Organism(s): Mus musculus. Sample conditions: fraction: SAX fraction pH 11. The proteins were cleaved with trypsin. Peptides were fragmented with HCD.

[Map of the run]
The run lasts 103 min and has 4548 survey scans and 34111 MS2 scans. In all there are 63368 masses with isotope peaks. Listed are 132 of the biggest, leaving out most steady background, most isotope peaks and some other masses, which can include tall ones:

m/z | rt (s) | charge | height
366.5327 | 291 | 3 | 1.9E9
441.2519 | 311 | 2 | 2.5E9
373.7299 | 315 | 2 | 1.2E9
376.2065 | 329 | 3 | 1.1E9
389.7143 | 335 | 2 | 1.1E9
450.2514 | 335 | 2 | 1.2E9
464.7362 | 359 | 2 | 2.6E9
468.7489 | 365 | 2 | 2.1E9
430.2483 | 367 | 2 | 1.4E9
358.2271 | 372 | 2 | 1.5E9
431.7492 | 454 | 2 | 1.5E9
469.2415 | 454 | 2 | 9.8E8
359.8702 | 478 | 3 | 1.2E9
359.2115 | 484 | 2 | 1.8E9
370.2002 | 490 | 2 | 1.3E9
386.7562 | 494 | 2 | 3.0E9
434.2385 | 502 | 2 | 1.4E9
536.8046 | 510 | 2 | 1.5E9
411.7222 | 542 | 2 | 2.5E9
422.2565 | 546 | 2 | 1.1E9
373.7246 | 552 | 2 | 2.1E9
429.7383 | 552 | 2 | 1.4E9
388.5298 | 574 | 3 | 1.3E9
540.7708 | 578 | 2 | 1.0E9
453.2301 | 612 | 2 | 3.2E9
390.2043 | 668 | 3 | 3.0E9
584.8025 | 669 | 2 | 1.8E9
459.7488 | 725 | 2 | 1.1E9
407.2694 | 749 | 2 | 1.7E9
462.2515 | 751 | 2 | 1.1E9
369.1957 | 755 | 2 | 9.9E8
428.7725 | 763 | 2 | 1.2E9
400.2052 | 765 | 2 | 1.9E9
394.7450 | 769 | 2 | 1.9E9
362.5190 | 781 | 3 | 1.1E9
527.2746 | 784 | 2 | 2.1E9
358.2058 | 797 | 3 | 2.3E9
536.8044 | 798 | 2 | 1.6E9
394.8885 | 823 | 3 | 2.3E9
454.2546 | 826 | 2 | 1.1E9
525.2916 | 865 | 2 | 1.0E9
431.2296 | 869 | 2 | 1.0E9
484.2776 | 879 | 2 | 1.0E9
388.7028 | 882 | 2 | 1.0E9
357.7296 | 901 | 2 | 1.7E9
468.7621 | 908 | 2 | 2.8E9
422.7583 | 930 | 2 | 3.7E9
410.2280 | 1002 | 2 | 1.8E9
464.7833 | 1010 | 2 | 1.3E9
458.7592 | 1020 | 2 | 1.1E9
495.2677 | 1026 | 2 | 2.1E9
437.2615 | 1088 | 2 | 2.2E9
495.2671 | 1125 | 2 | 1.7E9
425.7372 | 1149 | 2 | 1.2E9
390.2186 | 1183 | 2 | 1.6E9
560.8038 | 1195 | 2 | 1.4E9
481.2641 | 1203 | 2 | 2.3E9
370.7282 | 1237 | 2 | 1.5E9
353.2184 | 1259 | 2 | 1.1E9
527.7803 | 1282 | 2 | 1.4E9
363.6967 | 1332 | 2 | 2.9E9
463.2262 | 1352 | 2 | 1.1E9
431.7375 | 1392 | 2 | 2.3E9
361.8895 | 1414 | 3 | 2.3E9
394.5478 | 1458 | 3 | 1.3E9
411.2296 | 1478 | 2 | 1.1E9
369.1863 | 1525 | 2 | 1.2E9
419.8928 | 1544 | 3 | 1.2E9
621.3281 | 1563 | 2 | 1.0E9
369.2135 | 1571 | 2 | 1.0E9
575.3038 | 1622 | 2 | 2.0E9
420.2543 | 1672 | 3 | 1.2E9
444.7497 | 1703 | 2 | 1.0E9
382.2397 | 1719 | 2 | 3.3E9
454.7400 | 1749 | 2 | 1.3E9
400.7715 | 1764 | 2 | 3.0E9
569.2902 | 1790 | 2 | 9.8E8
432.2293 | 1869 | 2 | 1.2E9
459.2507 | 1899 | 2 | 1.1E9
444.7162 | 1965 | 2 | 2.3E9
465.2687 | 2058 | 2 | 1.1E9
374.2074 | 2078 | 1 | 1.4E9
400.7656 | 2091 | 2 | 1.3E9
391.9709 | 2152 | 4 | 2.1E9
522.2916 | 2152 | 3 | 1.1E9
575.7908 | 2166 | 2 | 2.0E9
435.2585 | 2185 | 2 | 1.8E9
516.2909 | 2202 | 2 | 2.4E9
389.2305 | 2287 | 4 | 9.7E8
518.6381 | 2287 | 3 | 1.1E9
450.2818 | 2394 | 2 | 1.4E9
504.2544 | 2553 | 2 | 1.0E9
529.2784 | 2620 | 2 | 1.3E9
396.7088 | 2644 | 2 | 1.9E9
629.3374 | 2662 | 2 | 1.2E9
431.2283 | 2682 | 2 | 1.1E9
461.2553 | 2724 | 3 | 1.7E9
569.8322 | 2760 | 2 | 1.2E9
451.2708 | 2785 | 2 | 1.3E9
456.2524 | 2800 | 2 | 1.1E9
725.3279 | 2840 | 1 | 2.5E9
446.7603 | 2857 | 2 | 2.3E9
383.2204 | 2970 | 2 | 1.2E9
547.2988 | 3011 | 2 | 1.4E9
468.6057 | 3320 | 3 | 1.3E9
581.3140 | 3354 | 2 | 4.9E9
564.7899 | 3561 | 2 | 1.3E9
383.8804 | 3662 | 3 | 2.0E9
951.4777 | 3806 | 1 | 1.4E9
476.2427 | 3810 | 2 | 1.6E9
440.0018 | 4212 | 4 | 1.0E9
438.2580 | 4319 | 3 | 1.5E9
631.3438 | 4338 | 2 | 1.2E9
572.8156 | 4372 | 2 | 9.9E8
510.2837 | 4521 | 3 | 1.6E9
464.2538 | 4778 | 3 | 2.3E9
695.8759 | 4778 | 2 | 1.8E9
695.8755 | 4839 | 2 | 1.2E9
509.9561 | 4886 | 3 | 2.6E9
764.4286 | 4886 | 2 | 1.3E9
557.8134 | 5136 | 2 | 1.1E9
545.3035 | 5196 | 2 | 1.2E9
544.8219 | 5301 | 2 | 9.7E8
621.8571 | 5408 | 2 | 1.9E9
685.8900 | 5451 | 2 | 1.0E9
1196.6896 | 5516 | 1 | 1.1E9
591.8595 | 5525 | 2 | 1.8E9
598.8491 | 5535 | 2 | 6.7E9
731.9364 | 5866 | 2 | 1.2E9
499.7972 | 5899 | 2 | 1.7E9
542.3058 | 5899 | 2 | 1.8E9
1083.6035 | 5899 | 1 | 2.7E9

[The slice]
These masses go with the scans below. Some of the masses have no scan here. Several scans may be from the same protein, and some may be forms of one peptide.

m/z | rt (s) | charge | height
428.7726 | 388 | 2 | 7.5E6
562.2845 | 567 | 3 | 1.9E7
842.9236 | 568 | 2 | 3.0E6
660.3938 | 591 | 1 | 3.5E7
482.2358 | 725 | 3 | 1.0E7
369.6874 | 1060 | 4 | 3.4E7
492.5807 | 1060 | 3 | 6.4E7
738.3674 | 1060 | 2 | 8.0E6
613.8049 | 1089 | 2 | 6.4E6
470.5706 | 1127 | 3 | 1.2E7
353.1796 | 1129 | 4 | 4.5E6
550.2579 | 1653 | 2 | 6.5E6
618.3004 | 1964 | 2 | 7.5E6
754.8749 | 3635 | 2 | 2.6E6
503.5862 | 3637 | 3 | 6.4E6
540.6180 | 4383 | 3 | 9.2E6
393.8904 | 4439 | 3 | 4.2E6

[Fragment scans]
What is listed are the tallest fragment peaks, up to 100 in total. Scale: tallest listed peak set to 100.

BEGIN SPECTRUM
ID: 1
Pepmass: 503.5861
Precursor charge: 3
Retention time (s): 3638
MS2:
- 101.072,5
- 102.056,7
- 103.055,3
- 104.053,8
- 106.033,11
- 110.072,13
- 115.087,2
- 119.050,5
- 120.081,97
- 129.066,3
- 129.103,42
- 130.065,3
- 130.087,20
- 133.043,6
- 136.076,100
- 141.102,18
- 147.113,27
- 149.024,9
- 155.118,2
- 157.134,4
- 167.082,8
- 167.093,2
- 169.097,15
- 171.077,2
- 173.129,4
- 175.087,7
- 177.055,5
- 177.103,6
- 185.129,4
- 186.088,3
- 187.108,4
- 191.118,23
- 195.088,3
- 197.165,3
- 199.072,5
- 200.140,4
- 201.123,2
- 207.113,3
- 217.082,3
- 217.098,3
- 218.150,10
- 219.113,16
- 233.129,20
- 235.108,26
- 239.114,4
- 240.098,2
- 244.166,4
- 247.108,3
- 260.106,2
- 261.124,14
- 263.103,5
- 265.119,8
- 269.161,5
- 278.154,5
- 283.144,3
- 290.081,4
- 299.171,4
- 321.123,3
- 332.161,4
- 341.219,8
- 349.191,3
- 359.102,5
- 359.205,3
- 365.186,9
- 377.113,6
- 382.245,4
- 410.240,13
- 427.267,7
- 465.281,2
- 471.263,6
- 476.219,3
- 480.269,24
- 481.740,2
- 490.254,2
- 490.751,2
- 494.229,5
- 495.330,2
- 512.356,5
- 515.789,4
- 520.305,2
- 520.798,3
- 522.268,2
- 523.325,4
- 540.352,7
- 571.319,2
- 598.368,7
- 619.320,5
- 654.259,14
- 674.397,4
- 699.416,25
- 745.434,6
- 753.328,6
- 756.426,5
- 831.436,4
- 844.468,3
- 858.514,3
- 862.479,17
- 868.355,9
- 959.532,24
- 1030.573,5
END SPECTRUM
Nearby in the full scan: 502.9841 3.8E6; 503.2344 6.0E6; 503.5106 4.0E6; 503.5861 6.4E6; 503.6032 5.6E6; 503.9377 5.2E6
Peptide matches:
- KIANITDVC[Carbamidomethyl]ESMK (confidence 99%)
Protein: Hepatocyte nuclear factor 4-alpha (Hnf4a, P49698)
Assignments:
* 147.113 = y1
* 278.154 = y2
* 365.186 = y3
* 494.229 = y4
* 654.259 = y5
* 753.328 = y6
* 868.355 = y7
* 427.267 = b4
* 540.352 = b5
* 756.426 = b7
* 129.103 = y1-H2O
* 130.087 = y1-NH3
* 261.124 = y2-NH3
* 476.219 = y4-H2O
* 410.240 = b4-NH3
* 523.325 = b5-NH3
* 512.356 = a5
* 102.056 = imm. E
* 104.053 = imm. M
* 133.043 = imm. C(cam)
Probably mixed in: FAYPAPYTTRPPK [z=3] - b2 219.113, y2 244.166, y3 341.219, y5 598.368, y6 699.416, y7 862.479, y8 959.532, y9 1030.573

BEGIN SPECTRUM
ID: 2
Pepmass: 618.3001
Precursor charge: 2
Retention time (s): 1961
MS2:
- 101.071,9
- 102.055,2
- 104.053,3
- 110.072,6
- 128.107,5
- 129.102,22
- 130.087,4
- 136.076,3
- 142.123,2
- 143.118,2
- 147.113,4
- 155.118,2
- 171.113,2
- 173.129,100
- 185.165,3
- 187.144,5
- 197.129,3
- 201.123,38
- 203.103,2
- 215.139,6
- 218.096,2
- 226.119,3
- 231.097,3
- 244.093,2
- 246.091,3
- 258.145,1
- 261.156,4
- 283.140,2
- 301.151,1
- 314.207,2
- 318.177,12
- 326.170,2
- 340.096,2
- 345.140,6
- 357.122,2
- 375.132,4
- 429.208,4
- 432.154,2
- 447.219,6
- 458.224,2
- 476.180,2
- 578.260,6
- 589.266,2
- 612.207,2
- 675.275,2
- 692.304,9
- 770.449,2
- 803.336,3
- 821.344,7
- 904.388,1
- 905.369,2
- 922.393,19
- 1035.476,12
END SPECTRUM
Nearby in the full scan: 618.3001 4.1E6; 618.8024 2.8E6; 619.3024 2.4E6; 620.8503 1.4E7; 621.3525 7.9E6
Peptide matches:
- TVITENMEGNK (confidence 99%)
Protein: PH domain leucine-rich repeat-containing protein phosphatase 2 (Phlpp2, Q8BXA7)
Assignments:
* 147.113 = y1
* 261.156 = y2
* 318.177 = y3
* 447.219 = y4
* 578.260 = y5
* 692.304 = y6
* 821.344 = y7
* 922.393 = y8
* 1035.476 = y9
* 201.123 = b2
* 314.207 = b3
* 129.102 = y1-H2O
* 130.087 = y1-NH3
* 301.151 = y3-NH3
* 429.208 = y4-H2O
* 675.275 = y6-NH3
* 803.336 = y7-H2O
* 904.388 = y8-H2O
* 905.369 = y8-NH3
* 173.129 = a2
* 187.144 = internal IT-CO
* 197.129 = internal IT-H2O
* 203.103 = internal TE-CO
* 215.139 = internal IT
* 218.096 = internal NM-CO
* 231.097 = internal TE
* 244.093 = internal EN
* 246.091 = internal NM
* 345.140 = internal TEN
* 357.122 = internal ENM-H2O
* 375.132 = internal ENM
* 432.154 = internal NMEG
* 458.224 = internal ITEN
* 476.180 = internal TENM
* 102.055 = imm. E
* 104.053 = imm. M

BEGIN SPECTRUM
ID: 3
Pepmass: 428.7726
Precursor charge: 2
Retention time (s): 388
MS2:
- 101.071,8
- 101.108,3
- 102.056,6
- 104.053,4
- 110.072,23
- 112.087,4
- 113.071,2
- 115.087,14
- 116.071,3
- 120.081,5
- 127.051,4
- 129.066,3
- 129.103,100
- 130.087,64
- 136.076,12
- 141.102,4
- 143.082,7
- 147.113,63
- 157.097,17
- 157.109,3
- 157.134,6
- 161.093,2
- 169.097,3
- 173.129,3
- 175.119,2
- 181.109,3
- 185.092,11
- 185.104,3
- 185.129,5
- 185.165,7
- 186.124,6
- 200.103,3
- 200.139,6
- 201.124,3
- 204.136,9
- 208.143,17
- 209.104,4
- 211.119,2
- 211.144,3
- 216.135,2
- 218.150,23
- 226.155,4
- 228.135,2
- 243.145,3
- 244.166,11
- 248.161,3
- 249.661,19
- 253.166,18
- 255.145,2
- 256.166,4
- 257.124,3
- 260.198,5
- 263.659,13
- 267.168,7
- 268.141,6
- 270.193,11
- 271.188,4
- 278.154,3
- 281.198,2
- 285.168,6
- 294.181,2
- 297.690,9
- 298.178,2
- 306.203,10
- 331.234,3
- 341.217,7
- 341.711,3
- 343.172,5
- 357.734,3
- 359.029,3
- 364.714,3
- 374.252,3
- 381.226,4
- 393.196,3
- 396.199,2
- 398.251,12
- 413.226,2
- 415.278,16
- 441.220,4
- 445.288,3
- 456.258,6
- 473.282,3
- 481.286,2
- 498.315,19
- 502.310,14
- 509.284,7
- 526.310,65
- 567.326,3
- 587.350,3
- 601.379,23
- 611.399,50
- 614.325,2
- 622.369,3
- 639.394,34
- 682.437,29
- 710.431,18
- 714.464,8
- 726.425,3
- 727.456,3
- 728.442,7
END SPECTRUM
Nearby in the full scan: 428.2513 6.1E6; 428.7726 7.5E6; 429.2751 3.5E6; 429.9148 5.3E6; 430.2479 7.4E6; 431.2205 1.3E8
Peptide matches:
- AALVQRAK (confidence 95%)
Protein: Ribosomal protein S6 kinase alpha-4 (Rps6ka4, Q9Z2B9)
Assignments:
* 147.113 = y1
* 218.150 = y2
* 374.252 = y3
* 502.310 = y4
* 601.379 = y5
* 714.464 = y6
* 357.734 = y6^2
* 143.082 = b2
* 256.166 = b3
* 639.394 = b6
* 710.431 = b7
* 129.103 = y1-H2O
* 130.087 = y1-NH3
* 200.139 = y2-H2O
* 201.124 = y2-NH3
* 243.145 = y4-NH3^2
* 622.369 = b6-NH3
* 115.087 = a2
* 611.399 = a6
* 682.437 = a7
* 341.217 = internal LVQ
* 101.071 = imm. Q
* 101.108 = imm. K
* 112.087 = imm. R-NH3

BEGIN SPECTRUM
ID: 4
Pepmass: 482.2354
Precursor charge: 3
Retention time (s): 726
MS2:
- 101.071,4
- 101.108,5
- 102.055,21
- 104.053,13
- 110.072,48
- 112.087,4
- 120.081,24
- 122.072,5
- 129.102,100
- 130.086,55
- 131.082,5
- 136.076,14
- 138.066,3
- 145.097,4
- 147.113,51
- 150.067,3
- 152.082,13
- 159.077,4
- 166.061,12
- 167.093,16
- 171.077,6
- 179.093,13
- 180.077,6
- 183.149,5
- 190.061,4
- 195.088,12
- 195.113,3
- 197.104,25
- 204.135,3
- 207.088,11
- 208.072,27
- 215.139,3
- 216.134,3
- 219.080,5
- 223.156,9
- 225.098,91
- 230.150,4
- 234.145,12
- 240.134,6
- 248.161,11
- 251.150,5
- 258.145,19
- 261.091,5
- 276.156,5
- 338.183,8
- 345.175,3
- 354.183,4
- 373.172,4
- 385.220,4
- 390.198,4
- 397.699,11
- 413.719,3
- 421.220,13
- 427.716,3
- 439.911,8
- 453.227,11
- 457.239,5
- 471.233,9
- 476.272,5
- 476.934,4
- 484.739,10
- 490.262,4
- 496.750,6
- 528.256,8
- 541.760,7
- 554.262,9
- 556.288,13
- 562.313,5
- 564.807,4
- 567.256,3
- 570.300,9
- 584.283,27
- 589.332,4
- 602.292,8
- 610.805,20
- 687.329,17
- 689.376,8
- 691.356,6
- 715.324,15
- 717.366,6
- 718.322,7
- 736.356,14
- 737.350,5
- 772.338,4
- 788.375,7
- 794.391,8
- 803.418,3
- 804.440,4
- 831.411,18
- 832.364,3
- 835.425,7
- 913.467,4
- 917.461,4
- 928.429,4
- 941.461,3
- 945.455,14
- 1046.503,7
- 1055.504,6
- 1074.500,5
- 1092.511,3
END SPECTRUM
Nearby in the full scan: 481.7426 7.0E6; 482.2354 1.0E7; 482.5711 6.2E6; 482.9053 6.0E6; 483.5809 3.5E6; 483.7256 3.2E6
Peptide matches:
- SHIDRANFNNEK (confidence 99%)
Protein: Acylphosphatase-1 (Acyp1, P56376)
Assignments:
* 147.113 = y1
* 276.156 = y2
* 390.198 = y3
* 496.750 = y8^2
* 554.262 = y9^2
* 610.805 = y10^2
* 453.227 = y11^3
* 225.098 = b2
* 338.183 = b3
* 794.391 = b7
* 397.699 = b7^2
* 941.461 = b8
* 471.233 = b8^2
* 1055.504 = b9
* 528.256 = b9^2
* 129.102 = y1-H2O
* 130.086 = y1-NH3
* 258.145 = y2-H2O
* 373.172 = y3-NH3
* 602.292 = y10-NH3^2
* 207.088 = b2-H2O
* 197.104 = a2
* 913.467 = a8
* 385.220 = internal IDR
* 101.108 = imm. K
* 102.055 = imm. E
* 110.072 = imm. H
* 112.087 = imm. R-NH3
* 120.081 = imm. F

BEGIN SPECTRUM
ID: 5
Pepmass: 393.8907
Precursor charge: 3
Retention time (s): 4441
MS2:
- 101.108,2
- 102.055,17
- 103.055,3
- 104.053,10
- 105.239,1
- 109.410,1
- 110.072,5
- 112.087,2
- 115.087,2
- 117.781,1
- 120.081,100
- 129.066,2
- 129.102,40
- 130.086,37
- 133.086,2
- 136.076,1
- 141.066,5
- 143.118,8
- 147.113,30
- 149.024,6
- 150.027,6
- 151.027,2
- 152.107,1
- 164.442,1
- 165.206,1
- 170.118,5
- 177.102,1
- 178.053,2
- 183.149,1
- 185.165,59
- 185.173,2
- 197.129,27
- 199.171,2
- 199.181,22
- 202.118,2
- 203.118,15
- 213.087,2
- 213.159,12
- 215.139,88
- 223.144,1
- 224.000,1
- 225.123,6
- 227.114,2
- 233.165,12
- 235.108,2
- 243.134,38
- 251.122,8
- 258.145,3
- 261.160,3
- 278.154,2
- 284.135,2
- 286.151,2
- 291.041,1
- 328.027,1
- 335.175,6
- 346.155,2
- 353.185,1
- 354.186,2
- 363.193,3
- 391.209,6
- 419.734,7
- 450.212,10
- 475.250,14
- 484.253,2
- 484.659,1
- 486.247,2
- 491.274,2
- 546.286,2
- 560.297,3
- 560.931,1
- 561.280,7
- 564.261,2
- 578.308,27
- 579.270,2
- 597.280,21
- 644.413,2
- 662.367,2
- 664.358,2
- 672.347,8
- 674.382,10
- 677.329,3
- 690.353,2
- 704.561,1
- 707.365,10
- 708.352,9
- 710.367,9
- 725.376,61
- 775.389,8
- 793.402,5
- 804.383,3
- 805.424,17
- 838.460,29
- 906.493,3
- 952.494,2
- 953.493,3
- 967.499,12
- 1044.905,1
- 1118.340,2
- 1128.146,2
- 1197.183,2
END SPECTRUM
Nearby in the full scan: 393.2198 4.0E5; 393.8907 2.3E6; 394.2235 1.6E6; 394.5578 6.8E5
Peptide matches:
- VLELFSRGMK (confidence 99%)
Protein: N-acetyltransferase domain-containing protein (Nat8f4, Q8CID2)
Assignments:
* 147.113 = y1
* 278.154 = y2
* 335.175 = y3
* 491.274 = y4
* 578.308 = y5
* 725.376 = y6
* 363.193 = y6^2
* 838.460 = y7
* 419.734 = y7^2
* 967.499 = y8
* 484.253 = y8^2
* 213.159 = b2
* 129.102 = y1-H2O
* 130.086 = y1-NH3
* 560.297 = y5-H2O
* 561.280 = y5-NH3
* 707.365 = y6-H2O
* 708.352 = y6-NH3
* 354.186 = y6-H2O^2
* 475.250 = y8-H2O^2
* 185.165 = a2
* 215.139 = internal LE-CO
* 225.123 = internal LE-H2O
* 233.165 = internal LF-CO
* 235.108 = internal FS
* 243.134 = internal LE
* 261.160 = internal LF
* 391.209 = internal FSR
* 101.108 = imm. K
* 102.055 = imm. E
* 104.053 = imm. M
* 112.087 = imm. R-NH3
* 120.081 = imm. F

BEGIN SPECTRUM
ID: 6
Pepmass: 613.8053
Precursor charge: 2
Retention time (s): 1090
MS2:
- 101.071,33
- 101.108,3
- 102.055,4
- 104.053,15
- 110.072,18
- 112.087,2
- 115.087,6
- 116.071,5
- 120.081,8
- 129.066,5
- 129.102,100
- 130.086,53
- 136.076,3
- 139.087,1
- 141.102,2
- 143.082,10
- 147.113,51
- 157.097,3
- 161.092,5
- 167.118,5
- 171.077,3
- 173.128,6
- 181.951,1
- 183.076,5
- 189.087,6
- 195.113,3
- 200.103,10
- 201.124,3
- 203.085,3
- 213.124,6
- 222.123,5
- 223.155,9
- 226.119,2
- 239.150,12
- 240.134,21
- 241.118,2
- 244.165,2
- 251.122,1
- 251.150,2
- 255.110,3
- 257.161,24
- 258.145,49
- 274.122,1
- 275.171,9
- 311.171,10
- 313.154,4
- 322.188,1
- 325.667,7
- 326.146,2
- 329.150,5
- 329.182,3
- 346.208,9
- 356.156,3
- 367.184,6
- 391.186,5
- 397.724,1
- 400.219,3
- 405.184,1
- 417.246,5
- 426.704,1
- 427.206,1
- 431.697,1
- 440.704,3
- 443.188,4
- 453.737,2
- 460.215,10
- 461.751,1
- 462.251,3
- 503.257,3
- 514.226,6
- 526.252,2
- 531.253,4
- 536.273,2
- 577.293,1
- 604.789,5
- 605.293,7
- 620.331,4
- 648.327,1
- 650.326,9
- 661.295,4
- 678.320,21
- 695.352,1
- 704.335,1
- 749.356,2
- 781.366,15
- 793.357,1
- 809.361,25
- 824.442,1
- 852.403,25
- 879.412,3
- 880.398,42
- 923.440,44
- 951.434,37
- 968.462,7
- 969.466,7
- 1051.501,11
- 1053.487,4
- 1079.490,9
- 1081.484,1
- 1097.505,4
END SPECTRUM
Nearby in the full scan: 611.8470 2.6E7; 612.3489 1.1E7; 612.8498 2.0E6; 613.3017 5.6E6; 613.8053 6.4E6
Peptide matches:
- STDRAFMAAQK isolated at M+1 (confidence 99%)
Protein: Epithelial splicing regulatory protein 1 (Esrp1, Q3US41)
Assignments:
* 147.113 = y1
* 275.171 = y2
* 346.208 = y3
* 417.246 = y4
* 695.352 = y6
* 461.751 = y8^2
* 189.087 = b2
* 460.215 = b4
* 531.253 = b5
* 678.320 = b6
* 809.361 = b7
* 405.184 = b7^2
* 880.398 = b8
* 440.704 = b8^2
* 951.434 = b9
* 1079.490 = b10
* 129.102 = y1-H2O
* 130.086 = y1-NH3
* 257.161 = y2-H2O
* 258.145 = y2-NH3
* 329.182 = y3-NH3
* 400.219 = y4-NH3
* 171.077 = b2-H2O
* 443.188 = b4-NH3
* 514.226 = b5-NH3
* 661.295 = b6-NH3
* 431.697 = b8-H2O^2
* 161.092 = a2
* 503.257 = a5
* 650.326 = a6
* 781.366 = a7
* 852.403 = a8
* 923.440 = a9
* 1051.501 = a10
* 604.789 = parent-NH3^2
* 115.087 = internal AA-CO
* 143.082 = internal AA
* 200.103 = internal AQ
* 203.085 = internal MA
* 274.122 = internal MAA
* 101.071 = imm. Q
* 101.108 = imm. K
* 104.053 = imm. M
* 112.087 = imm. R-NH3
* 120.081 = imm. F
* 462.251 = y8^2 13C
* 605.293 = parent-NH3^2 13C

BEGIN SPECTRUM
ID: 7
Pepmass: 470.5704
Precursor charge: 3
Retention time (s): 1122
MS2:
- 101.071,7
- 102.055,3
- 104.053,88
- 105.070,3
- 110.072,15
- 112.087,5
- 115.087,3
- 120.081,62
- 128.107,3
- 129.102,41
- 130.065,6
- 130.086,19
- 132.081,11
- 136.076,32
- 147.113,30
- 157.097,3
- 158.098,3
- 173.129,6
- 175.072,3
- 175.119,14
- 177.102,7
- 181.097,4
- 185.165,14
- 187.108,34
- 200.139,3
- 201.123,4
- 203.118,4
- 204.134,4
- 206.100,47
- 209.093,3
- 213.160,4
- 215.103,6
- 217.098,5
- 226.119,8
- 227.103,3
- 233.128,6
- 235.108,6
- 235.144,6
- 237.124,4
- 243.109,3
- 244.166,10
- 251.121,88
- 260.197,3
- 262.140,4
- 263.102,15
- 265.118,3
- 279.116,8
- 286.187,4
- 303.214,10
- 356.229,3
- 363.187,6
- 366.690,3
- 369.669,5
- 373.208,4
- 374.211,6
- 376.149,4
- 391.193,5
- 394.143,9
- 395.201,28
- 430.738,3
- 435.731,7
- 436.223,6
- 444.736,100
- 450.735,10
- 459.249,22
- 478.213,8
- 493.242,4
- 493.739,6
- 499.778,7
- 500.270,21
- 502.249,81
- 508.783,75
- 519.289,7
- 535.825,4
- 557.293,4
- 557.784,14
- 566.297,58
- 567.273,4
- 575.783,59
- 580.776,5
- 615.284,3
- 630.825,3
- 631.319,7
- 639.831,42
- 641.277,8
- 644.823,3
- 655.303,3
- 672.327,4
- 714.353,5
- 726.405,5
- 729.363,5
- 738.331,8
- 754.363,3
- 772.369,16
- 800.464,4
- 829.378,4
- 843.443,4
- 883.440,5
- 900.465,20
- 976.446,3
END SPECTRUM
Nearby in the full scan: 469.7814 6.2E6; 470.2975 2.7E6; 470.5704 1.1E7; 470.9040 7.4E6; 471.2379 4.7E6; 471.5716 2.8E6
Peptide matches:
- MFDVGGQRSERK (confidence 99%)
Protein: Guanine nucleotide-binding protein G(i) subunit alpha-3 (Gnai3, Q9DC51) (or a close relative)
Assignments:
* 147.113 = y1
* 303.214 = y2
* 519.289 = y4
* 430.738 = y7^2
* 459.249 = y8^2
* 508.783 = y9^2
* 566.297 = y10^2
* 639.831 = y11^2
* 279.116 = b2
* 394.143 = b3
* 129.102 = y1-H2O
* 130.086 = y1-NH3
* 286.187 = y2-NH3
* 843.443 = y7-NH3
* 900.465 = y8-NH3
* 450.735 = y8-NH3^2
* 499.778 = y9-H2O^2
* 500.270 = y9-NH3^2
* 557.293 = y10-H2O^2
* 557.784 = y10-NH3^2
* 630.825 = y11-H2O^2
* 631.319 = y11-NH3^2
* 251.121 = a2
* 157.097 = internal VG
* 187.108 = internal DV-CO
* 215.103 = internal DV
* 235.108 = internal FD-CO
* 243.109 = internal GGQ
* 263.102 = internal FD
* 101.071 = imm. Q
* 102.055 = imm. E
* 104.053 = imm. M
* 112.087 = imm. R-NH3
* 120.081 = imm. F

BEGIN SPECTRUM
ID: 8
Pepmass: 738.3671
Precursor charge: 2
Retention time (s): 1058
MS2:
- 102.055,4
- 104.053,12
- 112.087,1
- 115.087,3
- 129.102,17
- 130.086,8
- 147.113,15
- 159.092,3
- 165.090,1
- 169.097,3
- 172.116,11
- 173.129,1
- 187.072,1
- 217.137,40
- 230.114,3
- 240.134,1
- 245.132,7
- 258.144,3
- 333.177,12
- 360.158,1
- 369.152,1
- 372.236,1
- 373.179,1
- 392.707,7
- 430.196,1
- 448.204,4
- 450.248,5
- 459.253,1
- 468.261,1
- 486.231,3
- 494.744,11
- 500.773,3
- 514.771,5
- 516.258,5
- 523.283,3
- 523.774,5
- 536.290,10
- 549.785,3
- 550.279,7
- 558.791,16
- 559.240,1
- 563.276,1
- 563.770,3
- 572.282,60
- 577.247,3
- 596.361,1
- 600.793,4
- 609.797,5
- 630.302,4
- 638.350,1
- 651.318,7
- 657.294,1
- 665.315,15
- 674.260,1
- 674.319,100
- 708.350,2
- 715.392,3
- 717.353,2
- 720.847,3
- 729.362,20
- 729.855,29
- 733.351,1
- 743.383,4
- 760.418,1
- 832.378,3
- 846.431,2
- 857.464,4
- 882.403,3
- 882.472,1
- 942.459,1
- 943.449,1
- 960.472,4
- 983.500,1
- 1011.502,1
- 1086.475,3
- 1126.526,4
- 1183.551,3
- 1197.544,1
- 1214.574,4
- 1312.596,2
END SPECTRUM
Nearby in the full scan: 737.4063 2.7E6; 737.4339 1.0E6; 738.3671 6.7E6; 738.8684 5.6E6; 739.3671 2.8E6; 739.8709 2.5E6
Peptide matches:
- MIDRNLREDGEK (confidence 99%)
Protein: Guanine nucleotide-binding protein G(i) subunit alpha-3 (Gnai3, Q9DC51) (or a close relative)
Assignments:
* 147.113 = y1
* 333.177 = y3
* 448.204 = y4
* 577.247 = y5
* 733.351 = y6
* 846.431 = y7
* 960.472 = y8
* 558.791 = y9^2
* 245.132 = b2
* 360.158 = b3
* 516.258 = b4
* 630.302 = b5
* 743.383 = b6
* 450.248 = b7^2
* 514.771 = b8^2
* 572.282 = b9^2
* 600.793 = b10^2
* 665.315 = b11^2
* 129.102 = y1-H2O
* 130.086 = y1-NH3
* 258.144 = y2-H2O
* 430.196 = y4-H2O
* 559.240 = y5-H2O
* 942.459 = y8-H2O
* 943.449 = y8-NH3
* 549.785 = y9-H2O^2
* 550.279 = y9-NH3^2
* 1214.574 = y10-NH3
* 1011.502 = b8-NH3
* 1126.526 = b9-NH3
* 563.276 = b9-H2O^2
* 563.770 = b9-NH3^2
* 1183.551 = b10-NH3
* 1312.596 = b11-NH3
* 217.137 = a2
* 715.392 = a6
* 729.362 = parent-H2O^2
* 729.855 = parent-NH3^2
* 187.072 = internal GE
* 102.055 = imm. E
* 104.053 = imm. M
* 112.087 = imm. R-NH3

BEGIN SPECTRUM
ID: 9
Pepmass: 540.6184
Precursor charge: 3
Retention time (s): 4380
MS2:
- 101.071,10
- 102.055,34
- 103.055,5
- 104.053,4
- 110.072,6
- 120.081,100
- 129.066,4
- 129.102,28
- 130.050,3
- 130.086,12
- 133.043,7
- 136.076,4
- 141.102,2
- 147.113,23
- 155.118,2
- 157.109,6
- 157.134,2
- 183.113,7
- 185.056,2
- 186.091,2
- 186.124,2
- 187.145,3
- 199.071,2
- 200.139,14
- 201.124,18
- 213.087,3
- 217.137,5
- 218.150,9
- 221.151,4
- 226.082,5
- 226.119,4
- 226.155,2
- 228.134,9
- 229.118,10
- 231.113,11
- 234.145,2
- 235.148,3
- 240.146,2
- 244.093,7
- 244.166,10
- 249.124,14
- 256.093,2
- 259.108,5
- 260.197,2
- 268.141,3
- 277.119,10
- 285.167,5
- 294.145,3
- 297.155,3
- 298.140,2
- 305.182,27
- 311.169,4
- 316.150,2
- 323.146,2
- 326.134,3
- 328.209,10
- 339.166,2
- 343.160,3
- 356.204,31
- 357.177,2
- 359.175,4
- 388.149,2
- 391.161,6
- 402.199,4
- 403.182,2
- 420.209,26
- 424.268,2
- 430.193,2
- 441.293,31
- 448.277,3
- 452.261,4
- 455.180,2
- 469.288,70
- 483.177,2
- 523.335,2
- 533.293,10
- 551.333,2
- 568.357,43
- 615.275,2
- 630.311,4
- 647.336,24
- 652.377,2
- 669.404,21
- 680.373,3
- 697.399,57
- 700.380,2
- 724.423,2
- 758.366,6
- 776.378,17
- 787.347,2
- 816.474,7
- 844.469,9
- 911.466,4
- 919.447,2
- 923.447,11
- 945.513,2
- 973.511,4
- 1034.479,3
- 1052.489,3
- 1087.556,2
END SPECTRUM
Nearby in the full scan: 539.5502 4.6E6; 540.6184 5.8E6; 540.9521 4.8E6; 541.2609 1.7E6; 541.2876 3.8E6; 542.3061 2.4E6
Peptide matches:
- RQALVEFENIDSAK (confidence 99%)
Protein: Heterogeneous nuclear ribonucleoprotein L-like (Hnrnpll, Q921F4)
Assignments:
* 147.113 = y1
* 218.150 = y2
* 305.182 = y3
* 420.209 = y4
* 533.293 = y5
* 647.336 = y6
* 776.378 = y7
* 923.447 = y8
* 1052.489 = y9
* 285.167 = b2
* 356.204 = b3
* 469.288 = b4
* 235.148 = b4^2
* 568.357 = b5
* 697.399 = b6
* 844.469 = b7
* 973.511 = b8
* 1087.556 = b9
* 129.102 = y1-H2O
* 130.086 = y1-NH3
* 200.139 = y2-H2O
* 201.124 = y2-NH3
* 402.199 = y4-H2O
* 403.182 = y4-NH3
* 630.311 = y6-NH3
* 758.366 = y7-H2O
* 1034.479 = y9-H2O
* 268.141 = b2-NH3
* 452.261 = b4-NH3
* 551.333 = b5-NH3
* 680.373 = b6-NH3
* 328.209 = a3
* 441.293 = a4
* 669.404 = a6
* 816.474 = a7
* 945.513 = a8
* 226.082 = internal EN-H2O
* 228.134 = internal NI
* 229.118 = internal VE
* 244.093 = internal EN
* 249.124 = internal EF-CO
* 259.108 = internal EF-H2O
* 277.119 = internal EF
* 298.140 = internal IDS-H2O
* 316.150 = internal IDS
* 339.166 = internal ENI-H2O
* 343.160 = internal NID
* 357.177 = internal ENI
* 391.161 = internal FEN
* 430.193 = internal NIDS
* 101.071 = imm. Q
* 102.055 = imm. E
* 120.081 = imm. F

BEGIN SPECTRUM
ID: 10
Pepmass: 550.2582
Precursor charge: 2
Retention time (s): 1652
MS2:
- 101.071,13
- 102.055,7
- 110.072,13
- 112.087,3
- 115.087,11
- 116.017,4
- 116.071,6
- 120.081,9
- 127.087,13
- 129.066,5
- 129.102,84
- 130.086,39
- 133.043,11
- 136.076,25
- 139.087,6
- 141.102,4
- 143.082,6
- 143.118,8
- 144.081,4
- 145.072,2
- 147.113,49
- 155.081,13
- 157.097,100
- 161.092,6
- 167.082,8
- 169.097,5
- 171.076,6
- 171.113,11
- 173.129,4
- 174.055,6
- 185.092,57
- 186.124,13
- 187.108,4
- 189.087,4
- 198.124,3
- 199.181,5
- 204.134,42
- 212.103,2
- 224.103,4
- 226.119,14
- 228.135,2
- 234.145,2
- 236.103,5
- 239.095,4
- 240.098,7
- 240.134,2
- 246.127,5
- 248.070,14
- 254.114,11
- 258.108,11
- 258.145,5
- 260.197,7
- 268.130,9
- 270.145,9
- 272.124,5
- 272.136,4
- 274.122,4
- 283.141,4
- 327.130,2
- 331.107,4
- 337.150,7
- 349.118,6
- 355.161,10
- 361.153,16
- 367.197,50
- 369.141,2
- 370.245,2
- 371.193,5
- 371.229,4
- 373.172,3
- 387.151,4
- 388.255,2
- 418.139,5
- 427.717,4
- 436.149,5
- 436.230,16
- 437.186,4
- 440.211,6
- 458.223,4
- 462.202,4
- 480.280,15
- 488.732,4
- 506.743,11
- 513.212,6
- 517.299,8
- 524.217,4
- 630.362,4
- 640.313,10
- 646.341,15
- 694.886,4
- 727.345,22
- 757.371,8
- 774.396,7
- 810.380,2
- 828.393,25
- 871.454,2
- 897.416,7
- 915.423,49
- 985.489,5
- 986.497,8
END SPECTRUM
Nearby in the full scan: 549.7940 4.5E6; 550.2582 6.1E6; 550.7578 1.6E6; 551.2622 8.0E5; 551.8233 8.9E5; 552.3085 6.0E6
Peptide matches:
- SPSTSC[Carbamidomethyl]LYGK (confidence 99%)
Protein: PH domain leucine-rich repeat-containing protein phosphatase 2 (Phlpp2, Q8BXA7)
Assignments:
* 147.113 = y1
* 204.134 = y2
* 367.197 = y3
* 480.280 = y4
* 640.313 = y5
* 727.345 = y6
* 828.393 = y7
* 915.423 = y8
* 506.743 = y9^2
* 185.092 = b2
* 272.124 = b3
* 373.172 = b4
* 129.102 = y1-H2O
* 130.086 = y1-NH3
* 186.124 = y2-H2O
* 187.108 = y2-NH3
* 810.380 = y7-H2O
* 897.416 = y8-H2O
* 167.082 = b2-H2O
* 254.114 = b3-H2O
* 355.161 = b4-H2O
* 157.097 = a2
* 161.092 = internal ST-CO
* 171.076 = internal ST-H2O
* 189.087 = internal ST
* 246.127 = internal C[Carbamidomethyl]L-CO
* 248.070 = internal SC[Carbamidomethyl]
* 274.122 = internal C[Carbamidomethyl]L
* 331.107 = internal TSC[Carbamidomethyl]-H2O
* 349.118 = internal TSC[Carbamidomethyl]
* 361.153 = internal SC[Carbamidomethyl]L
* 436.149 = internal STSC[Carbamidomethyl]
* 437.186 = internal C[Carbamidomethyl]LY
* 462.202 = internal TSC[Carbamidomethyl]L
* 524.217 = internal SC[Carbamidomethyl]LY
* 133.043 = imm. C(cam)
* 136.076 = imm. Y

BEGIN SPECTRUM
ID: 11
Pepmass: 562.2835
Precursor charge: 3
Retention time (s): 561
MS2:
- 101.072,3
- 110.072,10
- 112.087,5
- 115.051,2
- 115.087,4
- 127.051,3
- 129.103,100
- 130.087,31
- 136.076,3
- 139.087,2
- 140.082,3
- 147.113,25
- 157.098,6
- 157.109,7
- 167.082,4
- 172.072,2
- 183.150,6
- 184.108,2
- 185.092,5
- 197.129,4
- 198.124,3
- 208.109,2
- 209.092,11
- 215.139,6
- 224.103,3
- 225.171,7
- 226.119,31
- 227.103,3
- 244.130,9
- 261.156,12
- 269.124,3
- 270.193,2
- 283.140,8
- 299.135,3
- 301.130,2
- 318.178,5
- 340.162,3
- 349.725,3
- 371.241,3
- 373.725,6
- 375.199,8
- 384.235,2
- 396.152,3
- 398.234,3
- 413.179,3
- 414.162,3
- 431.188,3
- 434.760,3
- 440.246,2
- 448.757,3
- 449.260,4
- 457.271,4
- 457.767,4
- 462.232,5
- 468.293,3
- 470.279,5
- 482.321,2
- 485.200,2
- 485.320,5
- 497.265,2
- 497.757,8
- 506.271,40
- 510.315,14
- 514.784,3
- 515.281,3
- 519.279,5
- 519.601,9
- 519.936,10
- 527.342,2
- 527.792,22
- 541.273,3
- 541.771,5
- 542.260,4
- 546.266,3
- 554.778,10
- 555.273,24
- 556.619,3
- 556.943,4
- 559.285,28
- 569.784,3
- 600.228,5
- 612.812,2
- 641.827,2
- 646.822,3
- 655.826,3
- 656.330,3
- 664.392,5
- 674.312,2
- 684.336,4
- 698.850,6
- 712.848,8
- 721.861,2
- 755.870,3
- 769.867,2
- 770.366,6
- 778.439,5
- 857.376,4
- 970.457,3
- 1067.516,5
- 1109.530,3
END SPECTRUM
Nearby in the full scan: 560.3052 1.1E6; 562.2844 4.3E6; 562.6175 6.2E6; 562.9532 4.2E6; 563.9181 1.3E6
Peptide matches:
- RITRPGNTDDPSGGNK (confidence 99%)
Protein: Heterogeneous nuclear ribonucleoprotein L-like (Hnrnpll, Q921F4)
Assignments:
* 147.113 = y1
* 261.156 = y2
* 318.178 = y3
* 375.199 = y4
* 462.232 = y5
* 559.285 = y6
* 674.312 = y7
* 270.193 = b2
* 371.241 = b3
* 527.342 = b4
* 398.234 = b7^2
* 448.757 = b8^2
* 506.271 = b9^2
* 655.826 = b12^2
* 684.336 = b13^2
* 712.848 = b14^2
* 769.867 = b15^2
* 129.103 = y1-H2O
* 130.087 = y1-NH3
* 244.130 = y2-NH3
* 541.273 = y6-H2O
* 542.260 = y6-NH3
* 755.870 = y15-H2O^2
* 510.315 = b4-NH3
* 664.392 = b6-NH3
* 778.439 = b7-NH3
* 440.246 = b8-NH3^2
* 497.265 = b9-H2O^2
* 497.757 = b9-NH3^2
* 1109.530 = b10-NH3
* 554.778 = b10-H2O^2
* 555.273 = b10-NH3^2
* 646.822 = b12-H2O^2
* 115.051 = internal GG
* 157.098 = internal PS-CO
* 167.082 = internal PS-H2O
* 172.072 = internal GN
* 185.092 = internal PS
* 197.129 = internal IT-H2O
* 215.139 = internal IT
* 269.124 = internal PGN
* 299.135 = internal PSGG
* 413.179 = internal PSGGN
* 468.293 = internal ITRP
* 485.200 = internal PGNTD
* 600.228 = internal PGNTDD
* 112.087 = imm. R-NH3
* 656.330 = b12^2 13C

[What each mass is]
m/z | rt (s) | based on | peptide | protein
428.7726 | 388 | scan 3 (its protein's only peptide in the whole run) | AALVQRAK | Rps6ka4 (rests on one peptide)
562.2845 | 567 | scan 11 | RITRPGNTDDPSGGNK | Hnrnpll
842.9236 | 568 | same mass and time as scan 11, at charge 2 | RITRPGNTDDPSGGNK | Hnrnpll
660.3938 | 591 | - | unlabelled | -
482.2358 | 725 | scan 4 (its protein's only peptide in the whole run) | SHIDRANFNNEK | Acyp1 (rests on one peptide)
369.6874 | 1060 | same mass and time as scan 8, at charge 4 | MIDRNLREDGEK | Gnai3 (or a close relative)
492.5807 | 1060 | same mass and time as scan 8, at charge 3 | MIDRNLREDGEK | Gnai3 (or a close relative)
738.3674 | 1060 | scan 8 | MIDRNLREDGEK | Gnai3 (or a close relative)
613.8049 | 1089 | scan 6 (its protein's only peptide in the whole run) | STDRAFMAAQK isolated at M+1 | Esrp1 (rests on one peptide)
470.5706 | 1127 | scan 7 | MFDVGGQRSERK | Gnai3 (or a close relative)
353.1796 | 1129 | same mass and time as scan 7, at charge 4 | MFDVGGQRSERK | Gnai3 (or a close relative)
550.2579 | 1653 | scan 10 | SPSTSC[Carbamidomethyl]LYGK | Phlpp2
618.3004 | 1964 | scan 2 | TVITENMEGNK | Phlpp2
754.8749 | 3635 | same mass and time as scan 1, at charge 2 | KIANITDVC[Carbamidomethyl]ESMK | Hnf4a
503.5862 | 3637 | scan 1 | KIANITDVC[Carbamidomethyl]ESMK | Hnf4a
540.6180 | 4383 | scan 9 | RQALVEFENIDSAK | Hnrnpll
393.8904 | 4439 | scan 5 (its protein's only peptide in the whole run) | VLELFSRGMK | Nat8f4 (rests on one peptide)

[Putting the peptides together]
- Scans 2 and 10: 2 peptides of PH domain leucine-rich repeat-containing protein phosphatase 2 (Phlpp2, Q8BXA7). These scans cover residues 426-436 and 1226-1235 of its 1320 residues.
- Scans 7 and 8: 2 peptides of Guanine nucleotide-binding protein G(i) subunit alpha-3 (Gnai3, Q9DC51). These scans cover residues 18-29 and 198-209 of its 354 residues. Each could also come from a close relative.
- Scans 9 and 11: 2 peptides of Heterogeneous nuclear ribonucleoprotein L-like (Hnrnpll, Q921F4). These scans cover residues 161-174 and 201-216 of its 591 residues.